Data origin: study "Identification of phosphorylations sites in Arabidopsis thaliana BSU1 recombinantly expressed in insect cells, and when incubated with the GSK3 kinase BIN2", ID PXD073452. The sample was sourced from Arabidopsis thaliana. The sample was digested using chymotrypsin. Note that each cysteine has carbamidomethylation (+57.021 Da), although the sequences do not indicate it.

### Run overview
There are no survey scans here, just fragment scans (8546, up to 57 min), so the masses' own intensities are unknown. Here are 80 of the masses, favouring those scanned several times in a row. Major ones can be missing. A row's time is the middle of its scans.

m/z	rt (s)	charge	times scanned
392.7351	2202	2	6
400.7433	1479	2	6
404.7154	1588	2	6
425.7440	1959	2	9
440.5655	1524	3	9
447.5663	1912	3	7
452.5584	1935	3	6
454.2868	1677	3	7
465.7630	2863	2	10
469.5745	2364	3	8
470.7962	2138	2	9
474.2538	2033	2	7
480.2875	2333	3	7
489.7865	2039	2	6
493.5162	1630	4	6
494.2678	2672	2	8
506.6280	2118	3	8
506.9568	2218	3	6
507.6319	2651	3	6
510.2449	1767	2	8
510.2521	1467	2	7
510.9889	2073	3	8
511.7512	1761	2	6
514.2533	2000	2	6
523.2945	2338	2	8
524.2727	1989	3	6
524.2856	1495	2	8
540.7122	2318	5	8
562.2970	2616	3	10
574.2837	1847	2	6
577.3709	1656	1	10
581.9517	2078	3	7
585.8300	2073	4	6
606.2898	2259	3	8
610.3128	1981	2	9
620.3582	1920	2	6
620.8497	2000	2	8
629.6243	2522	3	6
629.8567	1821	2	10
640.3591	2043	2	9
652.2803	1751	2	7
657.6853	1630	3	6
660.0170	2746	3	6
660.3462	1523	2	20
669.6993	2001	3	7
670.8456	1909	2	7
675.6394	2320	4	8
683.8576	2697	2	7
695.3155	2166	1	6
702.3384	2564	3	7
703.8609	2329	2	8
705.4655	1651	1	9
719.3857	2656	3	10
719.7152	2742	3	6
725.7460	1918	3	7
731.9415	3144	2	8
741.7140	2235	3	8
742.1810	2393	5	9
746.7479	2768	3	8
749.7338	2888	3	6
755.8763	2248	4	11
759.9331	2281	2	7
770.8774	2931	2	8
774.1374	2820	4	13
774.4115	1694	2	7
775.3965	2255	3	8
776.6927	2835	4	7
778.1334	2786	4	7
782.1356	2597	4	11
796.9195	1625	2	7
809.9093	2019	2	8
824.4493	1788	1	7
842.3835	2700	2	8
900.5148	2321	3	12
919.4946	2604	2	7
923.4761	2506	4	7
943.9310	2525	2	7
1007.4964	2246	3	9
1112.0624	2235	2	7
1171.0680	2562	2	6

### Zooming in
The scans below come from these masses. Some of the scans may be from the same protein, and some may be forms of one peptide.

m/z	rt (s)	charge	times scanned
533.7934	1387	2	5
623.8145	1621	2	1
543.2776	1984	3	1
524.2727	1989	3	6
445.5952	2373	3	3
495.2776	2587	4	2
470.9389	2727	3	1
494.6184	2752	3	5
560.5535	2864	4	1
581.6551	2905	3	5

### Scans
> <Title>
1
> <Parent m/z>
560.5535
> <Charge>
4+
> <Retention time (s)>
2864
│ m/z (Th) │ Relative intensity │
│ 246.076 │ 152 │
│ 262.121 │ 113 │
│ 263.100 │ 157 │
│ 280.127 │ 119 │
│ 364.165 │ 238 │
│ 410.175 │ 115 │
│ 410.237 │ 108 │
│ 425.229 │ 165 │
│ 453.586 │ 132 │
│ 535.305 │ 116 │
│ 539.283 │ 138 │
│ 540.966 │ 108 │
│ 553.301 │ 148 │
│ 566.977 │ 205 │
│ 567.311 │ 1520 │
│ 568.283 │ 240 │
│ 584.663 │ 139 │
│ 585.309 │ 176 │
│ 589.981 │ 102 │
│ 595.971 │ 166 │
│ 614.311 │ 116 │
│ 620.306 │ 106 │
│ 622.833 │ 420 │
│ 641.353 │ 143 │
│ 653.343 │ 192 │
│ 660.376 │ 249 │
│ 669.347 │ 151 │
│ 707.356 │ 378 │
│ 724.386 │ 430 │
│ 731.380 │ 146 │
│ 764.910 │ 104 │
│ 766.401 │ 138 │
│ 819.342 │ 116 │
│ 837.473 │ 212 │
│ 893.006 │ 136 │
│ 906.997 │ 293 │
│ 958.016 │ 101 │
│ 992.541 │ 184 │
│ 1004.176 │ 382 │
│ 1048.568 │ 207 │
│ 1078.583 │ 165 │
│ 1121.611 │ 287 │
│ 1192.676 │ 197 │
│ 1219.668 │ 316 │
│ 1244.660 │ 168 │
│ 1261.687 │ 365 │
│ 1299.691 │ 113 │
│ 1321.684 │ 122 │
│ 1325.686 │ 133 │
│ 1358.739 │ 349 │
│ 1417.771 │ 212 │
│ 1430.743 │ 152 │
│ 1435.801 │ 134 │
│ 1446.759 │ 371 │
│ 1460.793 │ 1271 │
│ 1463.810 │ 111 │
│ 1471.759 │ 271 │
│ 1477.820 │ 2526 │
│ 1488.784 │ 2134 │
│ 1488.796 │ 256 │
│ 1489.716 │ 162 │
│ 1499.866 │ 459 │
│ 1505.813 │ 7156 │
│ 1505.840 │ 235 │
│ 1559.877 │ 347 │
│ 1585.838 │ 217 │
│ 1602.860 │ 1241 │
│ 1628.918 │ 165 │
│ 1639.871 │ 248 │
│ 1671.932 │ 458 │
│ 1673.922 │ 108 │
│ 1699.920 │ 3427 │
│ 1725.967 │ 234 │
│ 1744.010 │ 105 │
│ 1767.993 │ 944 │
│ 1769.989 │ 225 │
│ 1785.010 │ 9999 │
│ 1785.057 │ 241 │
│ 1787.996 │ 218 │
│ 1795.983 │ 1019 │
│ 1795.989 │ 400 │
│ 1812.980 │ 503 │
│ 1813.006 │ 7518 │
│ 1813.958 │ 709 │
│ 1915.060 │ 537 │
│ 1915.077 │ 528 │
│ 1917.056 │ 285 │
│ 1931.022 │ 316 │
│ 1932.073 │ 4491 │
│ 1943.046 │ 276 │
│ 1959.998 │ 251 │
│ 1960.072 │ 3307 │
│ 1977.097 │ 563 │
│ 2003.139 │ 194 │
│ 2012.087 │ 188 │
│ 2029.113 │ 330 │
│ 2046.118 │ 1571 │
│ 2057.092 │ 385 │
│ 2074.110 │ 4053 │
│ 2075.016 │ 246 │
Interpretation: REPNARLPNGRPFPPLFNF (very high)
Peak annotations:
ion	m/z
y2	280.127
y11^2+	653.343
y14	1671.932
b5	568.283
b6	724.386
b7	837.473
b9	1048.568
b10^2+	553.301
b11	1261.687
b12	1358.739
b12^3+	453.586
b13	1505.813
b14	1602.860
b15	1699.920
b15^3+	567.311
b16	1813.006
b16^2+	906.997
b17	1960.072
b18	2074.110
y2-H2O	262.121
y2-NH3	263.100
y3-NH3	410.175
y5-NH3	620.306
b6-NH3	707.356
b7-H2O^2+	410.237
b11-NH3	1244.660
b11-NH3^2+	622.833
b13-NH3	1488.784
b14-NH3	1585.838
b16-NH3	1795.983
b17-NH3	1943.046
b18-NH3	2057.092
a13	1477.820
a16	1785.010
a17	1932.073
a18	2046.118
int PNGR	425.229
int PNGRPF	669.347

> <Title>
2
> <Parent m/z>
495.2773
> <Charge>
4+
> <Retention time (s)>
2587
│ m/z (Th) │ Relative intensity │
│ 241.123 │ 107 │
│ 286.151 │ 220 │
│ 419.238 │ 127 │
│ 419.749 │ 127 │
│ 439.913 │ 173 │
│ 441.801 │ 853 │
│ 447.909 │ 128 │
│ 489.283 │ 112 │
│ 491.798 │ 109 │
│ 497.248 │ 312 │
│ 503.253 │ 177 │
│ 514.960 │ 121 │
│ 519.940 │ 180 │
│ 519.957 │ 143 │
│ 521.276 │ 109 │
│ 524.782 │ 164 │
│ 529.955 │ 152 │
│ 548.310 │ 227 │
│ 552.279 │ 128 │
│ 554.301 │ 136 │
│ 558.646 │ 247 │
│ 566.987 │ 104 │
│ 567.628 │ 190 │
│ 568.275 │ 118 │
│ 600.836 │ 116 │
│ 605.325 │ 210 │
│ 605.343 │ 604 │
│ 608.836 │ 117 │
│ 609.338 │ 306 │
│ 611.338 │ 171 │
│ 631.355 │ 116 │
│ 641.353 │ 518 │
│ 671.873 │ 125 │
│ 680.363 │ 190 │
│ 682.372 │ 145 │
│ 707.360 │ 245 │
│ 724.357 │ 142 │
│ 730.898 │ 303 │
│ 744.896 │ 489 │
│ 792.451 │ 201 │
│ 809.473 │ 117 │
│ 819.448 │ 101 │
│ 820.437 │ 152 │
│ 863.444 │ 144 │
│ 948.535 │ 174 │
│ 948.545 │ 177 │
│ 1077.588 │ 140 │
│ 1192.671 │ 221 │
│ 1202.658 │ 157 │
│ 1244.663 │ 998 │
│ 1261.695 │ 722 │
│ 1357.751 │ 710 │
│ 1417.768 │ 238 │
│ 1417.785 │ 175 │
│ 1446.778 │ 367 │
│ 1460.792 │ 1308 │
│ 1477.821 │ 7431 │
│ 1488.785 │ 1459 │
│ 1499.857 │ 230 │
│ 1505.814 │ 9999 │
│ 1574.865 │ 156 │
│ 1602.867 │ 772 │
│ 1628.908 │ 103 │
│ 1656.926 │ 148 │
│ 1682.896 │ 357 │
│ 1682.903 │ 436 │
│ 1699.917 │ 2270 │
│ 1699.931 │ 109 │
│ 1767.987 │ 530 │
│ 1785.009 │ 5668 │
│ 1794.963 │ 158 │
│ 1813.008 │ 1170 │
Against scan 1, the neutral mass is about 261.10 Da lighter. Shared peaks include that scan's b5, b11, b13, b14, b15 and b16.
Interpretation: REPNARLPNGRPFPPLF (very high)
Peak annotations:
ion	m/z
b2	286.151
b4	497.248
b5	568.275
b7^2+	419.238
b9^2+	524.782
b11	1261.695
b11^2+	631.355
b13	1505.814
b14	1602.867
b15	1699.917
b16	1813.008
b6-NH3	707.360
b7-H2O	819.448
b7-NH3	820.437
b11-NH3	1244.663
b13-NH3	1488.785
b13-NH3^2+	744.896
b15-NH3	1682.896
b16-H2O	1794.963
a13	1477.821
a14	1574.865
a16	1785.009

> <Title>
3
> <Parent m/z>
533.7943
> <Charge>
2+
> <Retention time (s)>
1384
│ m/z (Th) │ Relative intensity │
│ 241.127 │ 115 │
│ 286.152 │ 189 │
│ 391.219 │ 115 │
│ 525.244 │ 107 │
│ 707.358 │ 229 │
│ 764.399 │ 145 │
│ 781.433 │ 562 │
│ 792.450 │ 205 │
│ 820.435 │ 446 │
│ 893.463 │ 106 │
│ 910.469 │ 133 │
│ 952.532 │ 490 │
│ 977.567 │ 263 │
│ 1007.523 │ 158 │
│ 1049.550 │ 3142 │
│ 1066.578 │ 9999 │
Interpretation: REPNARLPN (high)
Peak annotations:
ion	m/z
y7	781.433
y7^2+	391.219
y8	910.469
b2	286.152
y7-NH3	764.399
y8-NH3	893.463
b6-NH3	707.358
b7-NH3	820.435
p	1066.578

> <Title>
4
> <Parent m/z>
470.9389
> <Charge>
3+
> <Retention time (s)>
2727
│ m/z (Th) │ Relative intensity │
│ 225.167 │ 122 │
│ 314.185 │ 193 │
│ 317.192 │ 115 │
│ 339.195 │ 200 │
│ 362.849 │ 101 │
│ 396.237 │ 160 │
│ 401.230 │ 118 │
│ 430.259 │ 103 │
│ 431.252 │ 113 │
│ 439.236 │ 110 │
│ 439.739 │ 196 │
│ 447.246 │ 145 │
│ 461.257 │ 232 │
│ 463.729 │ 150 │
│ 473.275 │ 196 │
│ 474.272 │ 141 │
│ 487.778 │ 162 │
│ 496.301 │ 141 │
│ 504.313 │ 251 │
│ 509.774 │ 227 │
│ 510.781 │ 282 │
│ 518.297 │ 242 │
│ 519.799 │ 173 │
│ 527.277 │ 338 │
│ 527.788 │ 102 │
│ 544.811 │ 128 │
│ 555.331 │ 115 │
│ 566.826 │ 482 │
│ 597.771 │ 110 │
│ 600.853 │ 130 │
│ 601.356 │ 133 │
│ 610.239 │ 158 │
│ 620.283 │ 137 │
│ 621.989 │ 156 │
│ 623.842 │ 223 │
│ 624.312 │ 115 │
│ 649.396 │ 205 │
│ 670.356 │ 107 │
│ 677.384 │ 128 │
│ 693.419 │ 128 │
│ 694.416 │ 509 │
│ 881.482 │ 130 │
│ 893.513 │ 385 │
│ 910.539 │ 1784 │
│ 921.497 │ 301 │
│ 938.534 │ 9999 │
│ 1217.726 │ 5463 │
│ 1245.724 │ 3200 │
Against scan 2, this peptide measures about 567.29 Da lighter. Moved by the same mass: that scan's b11 to 694.416 (b6 here), b13 to 938.534 (b8 here), b16 to 1245.724 (b11 here).
Interpretation: RLPNGRPFPPLF (very high)
Peak annotations:
ion	m/z
y4	473.275
b6	694.416
b7^2+	396.237
b8	938.534
b9^2+	518.297
b10^2+	566.826
b11	1245.724
b6-NH3	677.384
b6-NH3^2+	339.195
b8-NH3	921.497
b8-NH3^2+	461.257
b9-NH3^2+	509.774
a8	910.539
a11	1217.726
int RPF	401.230
int PFPP	439.236

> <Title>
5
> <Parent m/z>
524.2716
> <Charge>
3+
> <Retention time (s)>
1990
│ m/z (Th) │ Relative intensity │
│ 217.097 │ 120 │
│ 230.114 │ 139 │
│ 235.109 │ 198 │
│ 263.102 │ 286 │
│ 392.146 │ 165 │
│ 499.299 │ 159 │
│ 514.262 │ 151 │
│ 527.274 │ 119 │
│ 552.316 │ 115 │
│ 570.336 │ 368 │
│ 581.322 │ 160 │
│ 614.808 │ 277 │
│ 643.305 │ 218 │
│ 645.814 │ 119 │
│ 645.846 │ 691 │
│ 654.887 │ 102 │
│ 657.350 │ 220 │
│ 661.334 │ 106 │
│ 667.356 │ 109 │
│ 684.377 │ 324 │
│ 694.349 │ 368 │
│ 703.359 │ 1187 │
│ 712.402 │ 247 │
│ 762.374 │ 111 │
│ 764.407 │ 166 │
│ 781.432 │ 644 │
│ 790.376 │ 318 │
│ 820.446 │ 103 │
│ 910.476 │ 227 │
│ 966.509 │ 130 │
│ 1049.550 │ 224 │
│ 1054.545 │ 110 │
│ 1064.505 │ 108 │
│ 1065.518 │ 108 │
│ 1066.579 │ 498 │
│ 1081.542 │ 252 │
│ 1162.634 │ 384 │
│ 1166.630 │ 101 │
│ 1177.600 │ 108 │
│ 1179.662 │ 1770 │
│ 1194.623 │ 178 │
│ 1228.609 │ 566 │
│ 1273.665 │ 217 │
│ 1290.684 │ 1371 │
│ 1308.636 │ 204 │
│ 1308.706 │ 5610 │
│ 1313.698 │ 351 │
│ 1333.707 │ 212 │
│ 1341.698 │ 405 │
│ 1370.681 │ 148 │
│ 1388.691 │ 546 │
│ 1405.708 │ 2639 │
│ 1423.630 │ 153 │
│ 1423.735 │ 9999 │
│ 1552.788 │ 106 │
Compared with scan 3, the neutral mass is about 504.22 Da heavier. The peaks in common include that scan's y7 and y8. Moved by the same mass: that scan's b2 to 790.376 (b6 here).
Interpretation: FDELREPNARLPN (very high)
Peak annotations:
ion	m/z
y2	230.114
y4	499.299
y5	570.336
y6	684.377
y7	781.432
y8	910.476
y9	1066.579
y10	1179.662
y11	1308.706
y12	1423.735
b2	263.102
b3	392.146
b5	661.334
b6	790.376
b10	1228.609
b10^2+	614.808
b11	1341.698
y6-NH3	667.356
y7-NH3	764.407
y9-NH3	1049.550
y10-NH3	1162.634
y11-H2O	1290.684
y11-H2O^2+	645.846
y12-H2O^2+	703.359
a2	235.109
a6	762.374
a11	1313.698
int DELR	514.262

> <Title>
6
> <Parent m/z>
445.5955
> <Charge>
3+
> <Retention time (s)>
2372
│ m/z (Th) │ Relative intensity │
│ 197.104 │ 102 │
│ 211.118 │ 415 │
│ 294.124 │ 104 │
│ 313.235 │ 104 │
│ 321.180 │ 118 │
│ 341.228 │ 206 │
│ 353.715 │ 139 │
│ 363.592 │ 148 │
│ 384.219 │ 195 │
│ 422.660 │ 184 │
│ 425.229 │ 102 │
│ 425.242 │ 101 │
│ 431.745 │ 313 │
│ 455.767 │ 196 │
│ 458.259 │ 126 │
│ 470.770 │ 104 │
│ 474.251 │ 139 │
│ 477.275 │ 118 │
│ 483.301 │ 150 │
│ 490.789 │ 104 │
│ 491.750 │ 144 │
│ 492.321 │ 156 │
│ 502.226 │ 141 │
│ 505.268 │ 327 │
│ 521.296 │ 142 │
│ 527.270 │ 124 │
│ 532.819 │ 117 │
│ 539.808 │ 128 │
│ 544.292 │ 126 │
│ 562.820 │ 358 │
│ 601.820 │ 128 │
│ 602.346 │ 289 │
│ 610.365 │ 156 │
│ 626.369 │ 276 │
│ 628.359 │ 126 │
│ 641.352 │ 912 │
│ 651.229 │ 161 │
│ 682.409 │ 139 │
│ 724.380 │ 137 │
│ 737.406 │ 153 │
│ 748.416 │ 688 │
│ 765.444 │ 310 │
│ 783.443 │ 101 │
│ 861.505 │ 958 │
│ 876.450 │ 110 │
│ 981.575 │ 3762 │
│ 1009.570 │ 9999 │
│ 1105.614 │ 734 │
Interpretation: ARLPNGRPFPPL (high)
Peak annotations:
ion	m/z
y7	783.443
b3	341.228
b7	765.444
b9	1009.570
b11^2+	602.346
b2-NH3	211.118
b7-NH3	748.416
a3	313.235
a9	981.575

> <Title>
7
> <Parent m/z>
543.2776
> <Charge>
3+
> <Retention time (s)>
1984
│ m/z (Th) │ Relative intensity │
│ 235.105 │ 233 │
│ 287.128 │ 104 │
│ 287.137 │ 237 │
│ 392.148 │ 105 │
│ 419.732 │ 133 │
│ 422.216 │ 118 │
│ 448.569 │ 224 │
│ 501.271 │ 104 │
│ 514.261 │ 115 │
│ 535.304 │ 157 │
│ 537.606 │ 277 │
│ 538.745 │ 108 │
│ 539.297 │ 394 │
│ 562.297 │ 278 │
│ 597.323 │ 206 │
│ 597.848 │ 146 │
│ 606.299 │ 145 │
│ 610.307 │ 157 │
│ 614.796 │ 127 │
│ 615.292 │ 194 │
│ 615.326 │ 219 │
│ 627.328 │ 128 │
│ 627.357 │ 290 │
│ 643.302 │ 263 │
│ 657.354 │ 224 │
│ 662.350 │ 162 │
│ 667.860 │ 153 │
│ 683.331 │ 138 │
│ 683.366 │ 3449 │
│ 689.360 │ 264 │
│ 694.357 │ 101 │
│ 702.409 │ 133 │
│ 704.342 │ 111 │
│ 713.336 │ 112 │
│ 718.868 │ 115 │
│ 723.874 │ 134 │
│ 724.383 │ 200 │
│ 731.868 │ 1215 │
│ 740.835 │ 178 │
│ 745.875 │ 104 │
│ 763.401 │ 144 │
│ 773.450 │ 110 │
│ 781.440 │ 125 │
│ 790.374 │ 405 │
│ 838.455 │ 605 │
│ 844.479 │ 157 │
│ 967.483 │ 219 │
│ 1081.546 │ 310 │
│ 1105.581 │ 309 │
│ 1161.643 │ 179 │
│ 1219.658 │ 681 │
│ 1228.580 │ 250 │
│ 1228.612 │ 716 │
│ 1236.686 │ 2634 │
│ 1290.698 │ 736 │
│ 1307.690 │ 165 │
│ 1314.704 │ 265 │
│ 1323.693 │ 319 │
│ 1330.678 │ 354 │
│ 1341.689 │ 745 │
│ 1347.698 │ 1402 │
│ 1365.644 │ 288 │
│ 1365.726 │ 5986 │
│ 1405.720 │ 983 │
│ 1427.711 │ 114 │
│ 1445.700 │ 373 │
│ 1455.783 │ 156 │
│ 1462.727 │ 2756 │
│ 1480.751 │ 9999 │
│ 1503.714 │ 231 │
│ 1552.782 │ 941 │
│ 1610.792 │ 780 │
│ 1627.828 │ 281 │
Compared with scan 5, this peptide measures about 57.02 Da heavier. The peaks in common include that scan's b3, b6, b10 and b11. Moved by the same mass: that scan's y2 to 287.137 (y3 here), y5 to 627.357 (y6 here), y7 to 838.455 (y8 here), y8 to 967.483 (y9 here), y10 to 1236.686 (y11 here).
Interpretation: FDELREPNARLPNG (very high)
Peak annotations:
ion	m/z
y3	287.137
y6	627.357
y8	838.455
y8^2+	419.732
y9	967.483
y10^2+	562.297
y11	1236.686
y12	1365.726
y12^2+	683.366
y13	1480.751
b3	392.148
b6	790.374
b10	1228.612
b11	1341.689
b13	1552.782
y5-NH3	539.297
y7-NH3	724.383
y10-H2O	1105.581
y11-NH3	1219.658
y12-H2O	1347.698
y13-H2O	1462.727
y13-H2O^2+	731.868
b10-NH3^2+	606.299
b11-H2O	1323.693
b11-H2O^2+	662.350
a2	235.105
p-NH3^3+	537.606
p	1627.828
int DELR	514.261

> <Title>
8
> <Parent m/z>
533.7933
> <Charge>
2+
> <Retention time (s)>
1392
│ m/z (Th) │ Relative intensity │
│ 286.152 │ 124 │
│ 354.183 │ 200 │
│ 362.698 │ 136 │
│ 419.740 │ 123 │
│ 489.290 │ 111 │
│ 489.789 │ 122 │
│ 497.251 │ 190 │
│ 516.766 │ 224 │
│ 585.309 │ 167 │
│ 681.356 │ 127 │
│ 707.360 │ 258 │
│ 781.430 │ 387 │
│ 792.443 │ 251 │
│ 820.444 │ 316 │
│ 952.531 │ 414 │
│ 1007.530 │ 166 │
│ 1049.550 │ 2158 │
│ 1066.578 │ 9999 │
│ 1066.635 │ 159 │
Compared with scan 5, this peptide measures about 504.22 Da lighter. The peaks in common include scan 5's y7. Shifted by that mass, divided by the ion's charge: scan 5's b6 to 286.152 (b2 here), b10^2+ to 362.698 (b6^2+ here).
Interpretation: REPNARLPN (high)
Peak annotations:
ion	m/z
y7	781.430
b2	286.152
b4	497.251
b6^2+	362.698
b6-NH3	707.360
b6-NH3^2+	354.183
b7-NH3	820.444
p	1066.578

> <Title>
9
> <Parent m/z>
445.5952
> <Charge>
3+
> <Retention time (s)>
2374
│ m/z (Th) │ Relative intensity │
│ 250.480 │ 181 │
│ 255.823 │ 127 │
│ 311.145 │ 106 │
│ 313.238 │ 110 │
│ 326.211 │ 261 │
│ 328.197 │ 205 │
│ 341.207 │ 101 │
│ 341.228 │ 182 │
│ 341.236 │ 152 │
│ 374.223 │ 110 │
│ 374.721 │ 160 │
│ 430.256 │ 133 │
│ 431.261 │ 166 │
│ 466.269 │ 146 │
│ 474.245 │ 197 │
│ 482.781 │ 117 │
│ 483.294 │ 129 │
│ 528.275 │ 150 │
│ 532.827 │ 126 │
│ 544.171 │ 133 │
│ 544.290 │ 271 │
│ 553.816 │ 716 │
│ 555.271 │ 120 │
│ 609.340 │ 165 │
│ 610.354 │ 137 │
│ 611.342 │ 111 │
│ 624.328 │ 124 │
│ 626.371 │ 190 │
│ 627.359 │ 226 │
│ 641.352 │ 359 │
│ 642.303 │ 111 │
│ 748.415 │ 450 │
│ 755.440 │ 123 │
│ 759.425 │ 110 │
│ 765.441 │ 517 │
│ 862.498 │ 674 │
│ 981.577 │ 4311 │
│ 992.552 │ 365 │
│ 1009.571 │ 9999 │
The same precursor as scan 6 and at about the same time. Recurring here: scan 6's b3, b7 and b9.
Interpretation: ARLPNGRPFPPL (very high)
Peak annotations:
ion	m/z
y3	326.211
b3	341.228
b6	609.340
b7	765.441
b8	862.498
b9	1009.571
b10^2+	553.816
b7-NH3	748.415
b7-H2O^2+	374.223
b7-NH3^2+	374.721
b9-NH3	992.552
a3	313.238
a9	981.577

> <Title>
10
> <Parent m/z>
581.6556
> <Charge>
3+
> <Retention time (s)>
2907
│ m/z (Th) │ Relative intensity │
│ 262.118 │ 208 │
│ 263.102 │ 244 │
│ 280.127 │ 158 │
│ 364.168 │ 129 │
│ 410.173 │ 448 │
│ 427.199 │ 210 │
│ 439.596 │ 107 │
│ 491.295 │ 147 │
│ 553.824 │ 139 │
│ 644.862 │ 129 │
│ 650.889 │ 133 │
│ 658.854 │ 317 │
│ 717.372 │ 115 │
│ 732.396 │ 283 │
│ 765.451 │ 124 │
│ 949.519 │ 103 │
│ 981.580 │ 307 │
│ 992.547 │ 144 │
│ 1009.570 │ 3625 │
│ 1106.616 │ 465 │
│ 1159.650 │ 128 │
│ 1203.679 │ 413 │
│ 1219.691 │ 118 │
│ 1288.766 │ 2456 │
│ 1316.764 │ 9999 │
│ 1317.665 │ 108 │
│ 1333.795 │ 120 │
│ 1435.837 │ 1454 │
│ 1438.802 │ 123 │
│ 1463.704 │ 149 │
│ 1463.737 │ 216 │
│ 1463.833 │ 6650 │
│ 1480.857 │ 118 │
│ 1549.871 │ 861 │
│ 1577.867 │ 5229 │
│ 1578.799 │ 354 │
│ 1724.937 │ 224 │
Against scan 1, this peptide measures about 496.24 Da lighter. The peaks in common include scan 1's y2. Moved by the same mass: scan 1's b11 to 765.451 (b7 here), b13 to 1009.570 (b9 here), b14 to 1106.616 (b10 here), b15 to 1203.679 (b11 here), b16 to 1316.764 (b12 here).
Interpretation: ARLPNGRPFPPLFNF (very high)
Peak annotations:
ion	m/z
y2	280.127
y3	427.199
b7	765.451
b9	1009.570
b10	1106.616
b11	1203.679
b12	1316.764
b13	1463.833
b14	1577.867
y2-H2O	262.118
y2-NH3	263.102
y3-NH3	410.173
y6-NH3	717.372
b9-NH3	992.547
a9	981.580
a12	1288.766
a13	1435.837
a14	1549.871

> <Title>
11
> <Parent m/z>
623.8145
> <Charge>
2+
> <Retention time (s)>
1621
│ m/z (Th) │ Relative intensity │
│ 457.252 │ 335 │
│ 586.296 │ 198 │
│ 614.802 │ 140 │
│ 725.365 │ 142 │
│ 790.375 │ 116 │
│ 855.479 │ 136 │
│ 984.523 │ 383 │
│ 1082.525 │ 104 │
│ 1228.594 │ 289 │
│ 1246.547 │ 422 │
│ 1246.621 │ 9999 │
Against scan 5, the neutral mass is about 324.18 Da lighter. Recurring here: scan 5's b6. Shifted by that mass: scan 5's y7 to 457.252 (y4 here), y8 to 586.296 (y5 here), y10 to 855.479 (y7 here), y11 to 984.523 (y8 here).
Interpretation: FDELREPNAR (high)
Peak annotations:
ion	m/z
y4	457.252
y5	586.296
y7	855.479
y8	984.523
b6	790.375
y6-NH3	725.365
y9-NH3	1082.525
p-H2O^2+	614.802
p	1246.621

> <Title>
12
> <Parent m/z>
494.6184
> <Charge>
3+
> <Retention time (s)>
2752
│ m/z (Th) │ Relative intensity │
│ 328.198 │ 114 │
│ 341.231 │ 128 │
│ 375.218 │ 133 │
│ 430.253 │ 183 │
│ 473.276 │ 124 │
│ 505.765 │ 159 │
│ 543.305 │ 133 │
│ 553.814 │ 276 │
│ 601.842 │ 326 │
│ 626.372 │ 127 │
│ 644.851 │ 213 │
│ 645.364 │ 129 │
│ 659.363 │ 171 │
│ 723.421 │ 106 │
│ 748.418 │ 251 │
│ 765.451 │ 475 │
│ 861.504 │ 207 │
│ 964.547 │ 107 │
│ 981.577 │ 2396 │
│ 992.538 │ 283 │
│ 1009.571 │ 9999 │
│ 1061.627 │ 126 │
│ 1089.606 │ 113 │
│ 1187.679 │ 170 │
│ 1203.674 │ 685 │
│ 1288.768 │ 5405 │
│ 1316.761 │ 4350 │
Compared with scan 4, the neutral mass is about 71.04 Da heavier. Shared peaks include scan 4's y4. Moved by the same mass, divided by the ion's charge: scan 4's b6 to 765.451 (b7 here), b8 to 1009.571 (b9 here), b9^2+ to 553.814 (b10^2+ here), b11 to 1316.761 (b12 here).
Interpretation: ARLPNGRPFPPLF (very high)
Peak annotations:
ion	m/z
y4	473.276
b3	341.231
b7	765.451
b9	1009.571
b10^2+	553.814
b11	1203.674
b12	1316.761
b7-NH3	748.418
b9-NH3	992.538
b10-NH3	1089.606
a9	981.577
a12	1288.768

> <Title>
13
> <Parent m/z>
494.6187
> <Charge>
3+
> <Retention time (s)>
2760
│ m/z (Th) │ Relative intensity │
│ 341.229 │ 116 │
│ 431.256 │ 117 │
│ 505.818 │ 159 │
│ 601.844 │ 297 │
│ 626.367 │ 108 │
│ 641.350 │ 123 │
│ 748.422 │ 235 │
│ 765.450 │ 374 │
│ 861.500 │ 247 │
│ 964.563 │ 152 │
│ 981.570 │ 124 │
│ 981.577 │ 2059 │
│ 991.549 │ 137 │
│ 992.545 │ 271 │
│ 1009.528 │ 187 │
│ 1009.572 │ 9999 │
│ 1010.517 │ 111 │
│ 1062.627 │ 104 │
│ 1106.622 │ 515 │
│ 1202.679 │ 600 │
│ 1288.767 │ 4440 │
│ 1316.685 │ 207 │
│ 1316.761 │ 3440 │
The same precursor as scan 12 and at about the same time. The peaks in common include that scan's b3, b7, b9 and b12.
Interpretation: ARLPNGRPFPPLF (high)
Peak annotations:
ion	m/z
b3	341.229
b7	765.450
b9	1009.572
b10	1106.622
b12	1316.761
b7-NH3	748.422
b9-NH3	992.545
a9	981.577
a12	1288.767

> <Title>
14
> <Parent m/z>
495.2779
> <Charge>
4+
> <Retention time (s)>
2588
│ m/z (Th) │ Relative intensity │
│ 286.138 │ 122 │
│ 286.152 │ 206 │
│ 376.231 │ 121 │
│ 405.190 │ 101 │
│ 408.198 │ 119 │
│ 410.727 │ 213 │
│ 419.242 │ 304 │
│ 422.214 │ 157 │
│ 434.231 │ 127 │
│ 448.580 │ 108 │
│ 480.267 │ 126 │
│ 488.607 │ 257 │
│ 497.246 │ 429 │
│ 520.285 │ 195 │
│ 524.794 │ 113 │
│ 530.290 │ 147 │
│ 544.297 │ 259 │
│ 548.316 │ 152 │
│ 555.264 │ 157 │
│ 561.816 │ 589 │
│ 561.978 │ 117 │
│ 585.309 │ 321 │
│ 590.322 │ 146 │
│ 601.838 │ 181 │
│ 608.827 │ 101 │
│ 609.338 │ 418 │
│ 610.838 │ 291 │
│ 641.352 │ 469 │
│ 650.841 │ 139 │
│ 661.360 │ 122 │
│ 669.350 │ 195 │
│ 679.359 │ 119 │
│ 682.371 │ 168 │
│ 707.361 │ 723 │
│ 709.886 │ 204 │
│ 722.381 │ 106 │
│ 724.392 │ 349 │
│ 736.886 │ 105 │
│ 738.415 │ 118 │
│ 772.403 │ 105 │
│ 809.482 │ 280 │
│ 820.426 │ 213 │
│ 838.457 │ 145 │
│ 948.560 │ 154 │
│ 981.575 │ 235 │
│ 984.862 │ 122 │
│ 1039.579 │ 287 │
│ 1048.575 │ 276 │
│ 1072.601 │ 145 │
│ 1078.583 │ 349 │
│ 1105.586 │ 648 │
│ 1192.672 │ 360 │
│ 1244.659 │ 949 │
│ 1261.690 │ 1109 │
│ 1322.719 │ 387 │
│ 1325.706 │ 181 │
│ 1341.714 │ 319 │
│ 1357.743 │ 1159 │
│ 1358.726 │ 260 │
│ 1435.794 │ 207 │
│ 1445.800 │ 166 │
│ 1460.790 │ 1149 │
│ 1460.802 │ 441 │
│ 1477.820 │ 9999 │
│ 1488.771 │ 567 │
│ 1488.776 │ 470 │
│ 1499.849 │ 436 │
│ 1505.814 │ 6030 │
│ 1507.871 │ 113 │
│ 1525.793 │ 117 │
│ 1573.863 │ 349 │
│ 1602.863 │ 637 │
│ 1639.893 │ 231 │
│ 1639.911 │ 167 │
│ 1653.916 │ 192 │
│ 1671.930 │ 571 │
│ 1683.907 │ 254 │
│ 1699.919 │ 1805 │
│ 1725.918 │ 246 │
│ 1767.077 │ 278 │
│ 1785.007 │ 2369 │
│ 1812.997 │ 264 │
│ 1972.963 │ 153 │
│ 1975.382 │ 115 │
The same precursor as scan 2 and at about the same time. The peaks in common include scan 2's b4, b7^2+, b9^2+, b11, b13, b14, b15 and b16.
Interpretation: REPNARLPNGRPFPPLF (very high)
Peak annotations:
ion	m/z
b2	286.152
b4	497.246
b6	724.392
b7^2+	419.242
b9	1048.575
b9^2+	524.794
b10	1105.586
b11	1261.690
b12	1358.726
b13	1505.814
b14	1602.863
b15	1699.919
b16	1812.997
y15-NH3^2+	838.457
b6-NH3	707.361
b7-NH3^2+	410.727
b10-H2O^2+	544.297
b11-NH3	1244.659
b12-NH3	1341.714
b13-NH3	1488.776
a13	1477.820
a15	1671.930
a16	1785.007
int PNGRPF	669.350

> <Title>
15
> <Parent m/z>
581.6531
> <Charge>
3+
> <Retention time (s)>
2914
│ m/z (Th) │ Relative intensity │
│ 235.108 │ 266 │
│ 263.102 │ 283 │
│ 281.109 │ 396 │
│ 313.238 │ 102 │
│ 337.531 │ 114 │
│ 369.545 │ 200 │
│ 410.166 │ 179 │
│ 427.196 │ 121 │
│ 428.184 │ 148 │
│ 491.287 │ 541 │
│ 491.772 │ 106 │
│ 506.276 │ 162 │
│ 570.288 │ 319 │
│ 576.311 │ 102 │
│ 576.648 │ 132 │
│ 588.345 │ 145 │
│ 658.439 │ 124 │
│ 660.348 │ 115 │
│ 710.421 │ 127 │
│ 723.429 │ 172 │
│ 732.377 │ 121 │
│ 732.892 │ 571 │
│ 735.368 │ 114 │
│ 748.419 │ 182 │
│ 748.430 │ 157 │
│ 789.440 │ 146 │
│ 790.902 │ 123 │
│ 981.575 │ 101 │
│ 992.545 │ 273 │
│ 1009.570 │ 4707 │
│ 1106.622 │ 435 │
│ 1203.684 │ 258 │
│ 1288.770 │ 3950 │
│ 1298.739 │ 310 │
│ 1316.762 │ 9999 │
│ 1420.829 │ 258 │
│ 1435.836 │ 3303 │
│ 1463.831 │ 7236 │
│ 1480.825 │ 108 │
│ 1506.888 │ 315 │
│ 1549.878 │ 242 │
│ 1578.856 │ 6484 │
Same precursor as scan 10 and at about the same time. Recurring here: that scan's b9, b10, b11, b12, b13 and y3.
Interpretation: ARLPNGRPFPPLFNF (high)
Peak annotations:
ion	m/z
y3	427.196
b9	1009.570
b10	1106.622
b11	1203.684
b12	1316.762
b13	1463.831
b14^2+	789.440
y2-NH3	263.102
b7-NH3	748.419
b9-NH3	992.545
a3	313.238
a9	981.575
a12	1288.770
a13	1435.836

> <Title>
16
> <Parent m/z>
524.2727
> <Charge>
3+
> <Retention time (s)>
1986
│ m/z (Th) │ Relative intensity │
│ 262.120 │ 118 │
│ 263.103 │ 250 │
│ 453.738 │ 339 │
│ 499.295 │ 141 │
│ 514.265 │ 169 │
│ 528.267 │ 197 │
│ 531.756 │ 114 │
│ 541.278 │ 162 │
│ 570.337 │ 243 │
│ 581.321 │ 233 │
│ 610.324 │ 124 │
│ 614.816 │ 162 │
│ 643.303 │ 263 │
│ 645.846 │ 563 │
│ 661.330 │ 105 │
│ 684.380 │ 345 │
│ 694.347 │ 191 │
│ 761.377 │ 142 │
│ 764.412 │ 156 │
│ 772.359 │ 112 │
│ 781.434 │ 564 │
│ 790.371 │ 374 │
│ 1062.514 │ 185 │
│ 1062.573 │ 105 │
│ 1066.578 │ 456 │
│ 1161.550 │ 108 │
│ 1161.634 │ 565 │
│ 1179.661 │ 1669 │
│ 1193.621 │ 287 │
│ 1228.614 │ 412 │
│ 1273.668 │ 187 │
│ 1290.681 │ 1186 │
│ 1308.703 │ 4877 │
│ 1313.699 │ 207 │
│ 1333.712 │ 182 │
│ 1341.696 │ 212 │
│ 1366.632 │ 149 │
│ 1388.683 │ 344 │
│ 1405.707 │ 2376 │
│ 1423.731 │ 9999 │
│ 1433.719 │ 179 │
The same precursor as scan 5 and at about the same time. The peaks in common include that scan's y4, y5, y6, y7, y9, y10, y11 and y12.
Interpretation: FDELREPNARLPN (very high)
Peak annotations:
ion	m/z
y4	499.295
y5	570.337
y6	684.380
y7	781.434
y9	1066.578
y10	1179.661
y11	1308.703
y12	1423.731
b2	263.103
b5	661.330
b6	790.371
b10	1228.614
b11	1341.696
y7-NH3	764.412
y11-H2O	1290.681
y11-H2O^2+	645.846
y12-H2O	1405.707
b6-H2O	772.359
a11	1313.699
int DELR	514.265

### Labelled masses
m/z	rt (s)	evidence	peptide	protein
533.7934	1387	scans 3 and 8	REPNARLPN	ASK7 (or a close relative)
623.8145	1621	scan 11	FDELREPNAR	ASK7
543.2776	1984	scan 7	FDELREPNARLPNG	ASK7
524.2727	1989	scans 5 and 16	FDELREPNARLPN	ASK7
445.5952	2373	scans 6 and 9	ARLPNGRPFPPL	ASK7
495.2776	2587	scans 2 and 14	REPNARLPNGRPFPPLF	ASK7
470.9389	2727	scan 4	RLPNGRPFPPLF	ASK7
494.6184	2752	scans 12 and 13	ARLPNGRPFPPLF	ASK7
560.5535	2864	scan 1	REPNARLPNGRPFPPLFNF	ASK7
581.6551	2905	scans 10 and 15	ARLPNGRPFPPLFNF	ASK7

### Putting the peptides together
- Scans 1, 2, 3, 4, 5, 6, 7, 8, 9, 10, 11, 12, 13, 14, 15 and 16: 10 peptides of Shaggy-related protein kinase eta (ASK7, Q39011). These scans cover residues 324-346 of its 380 residues. 1 of the peptides could also come from a close relative.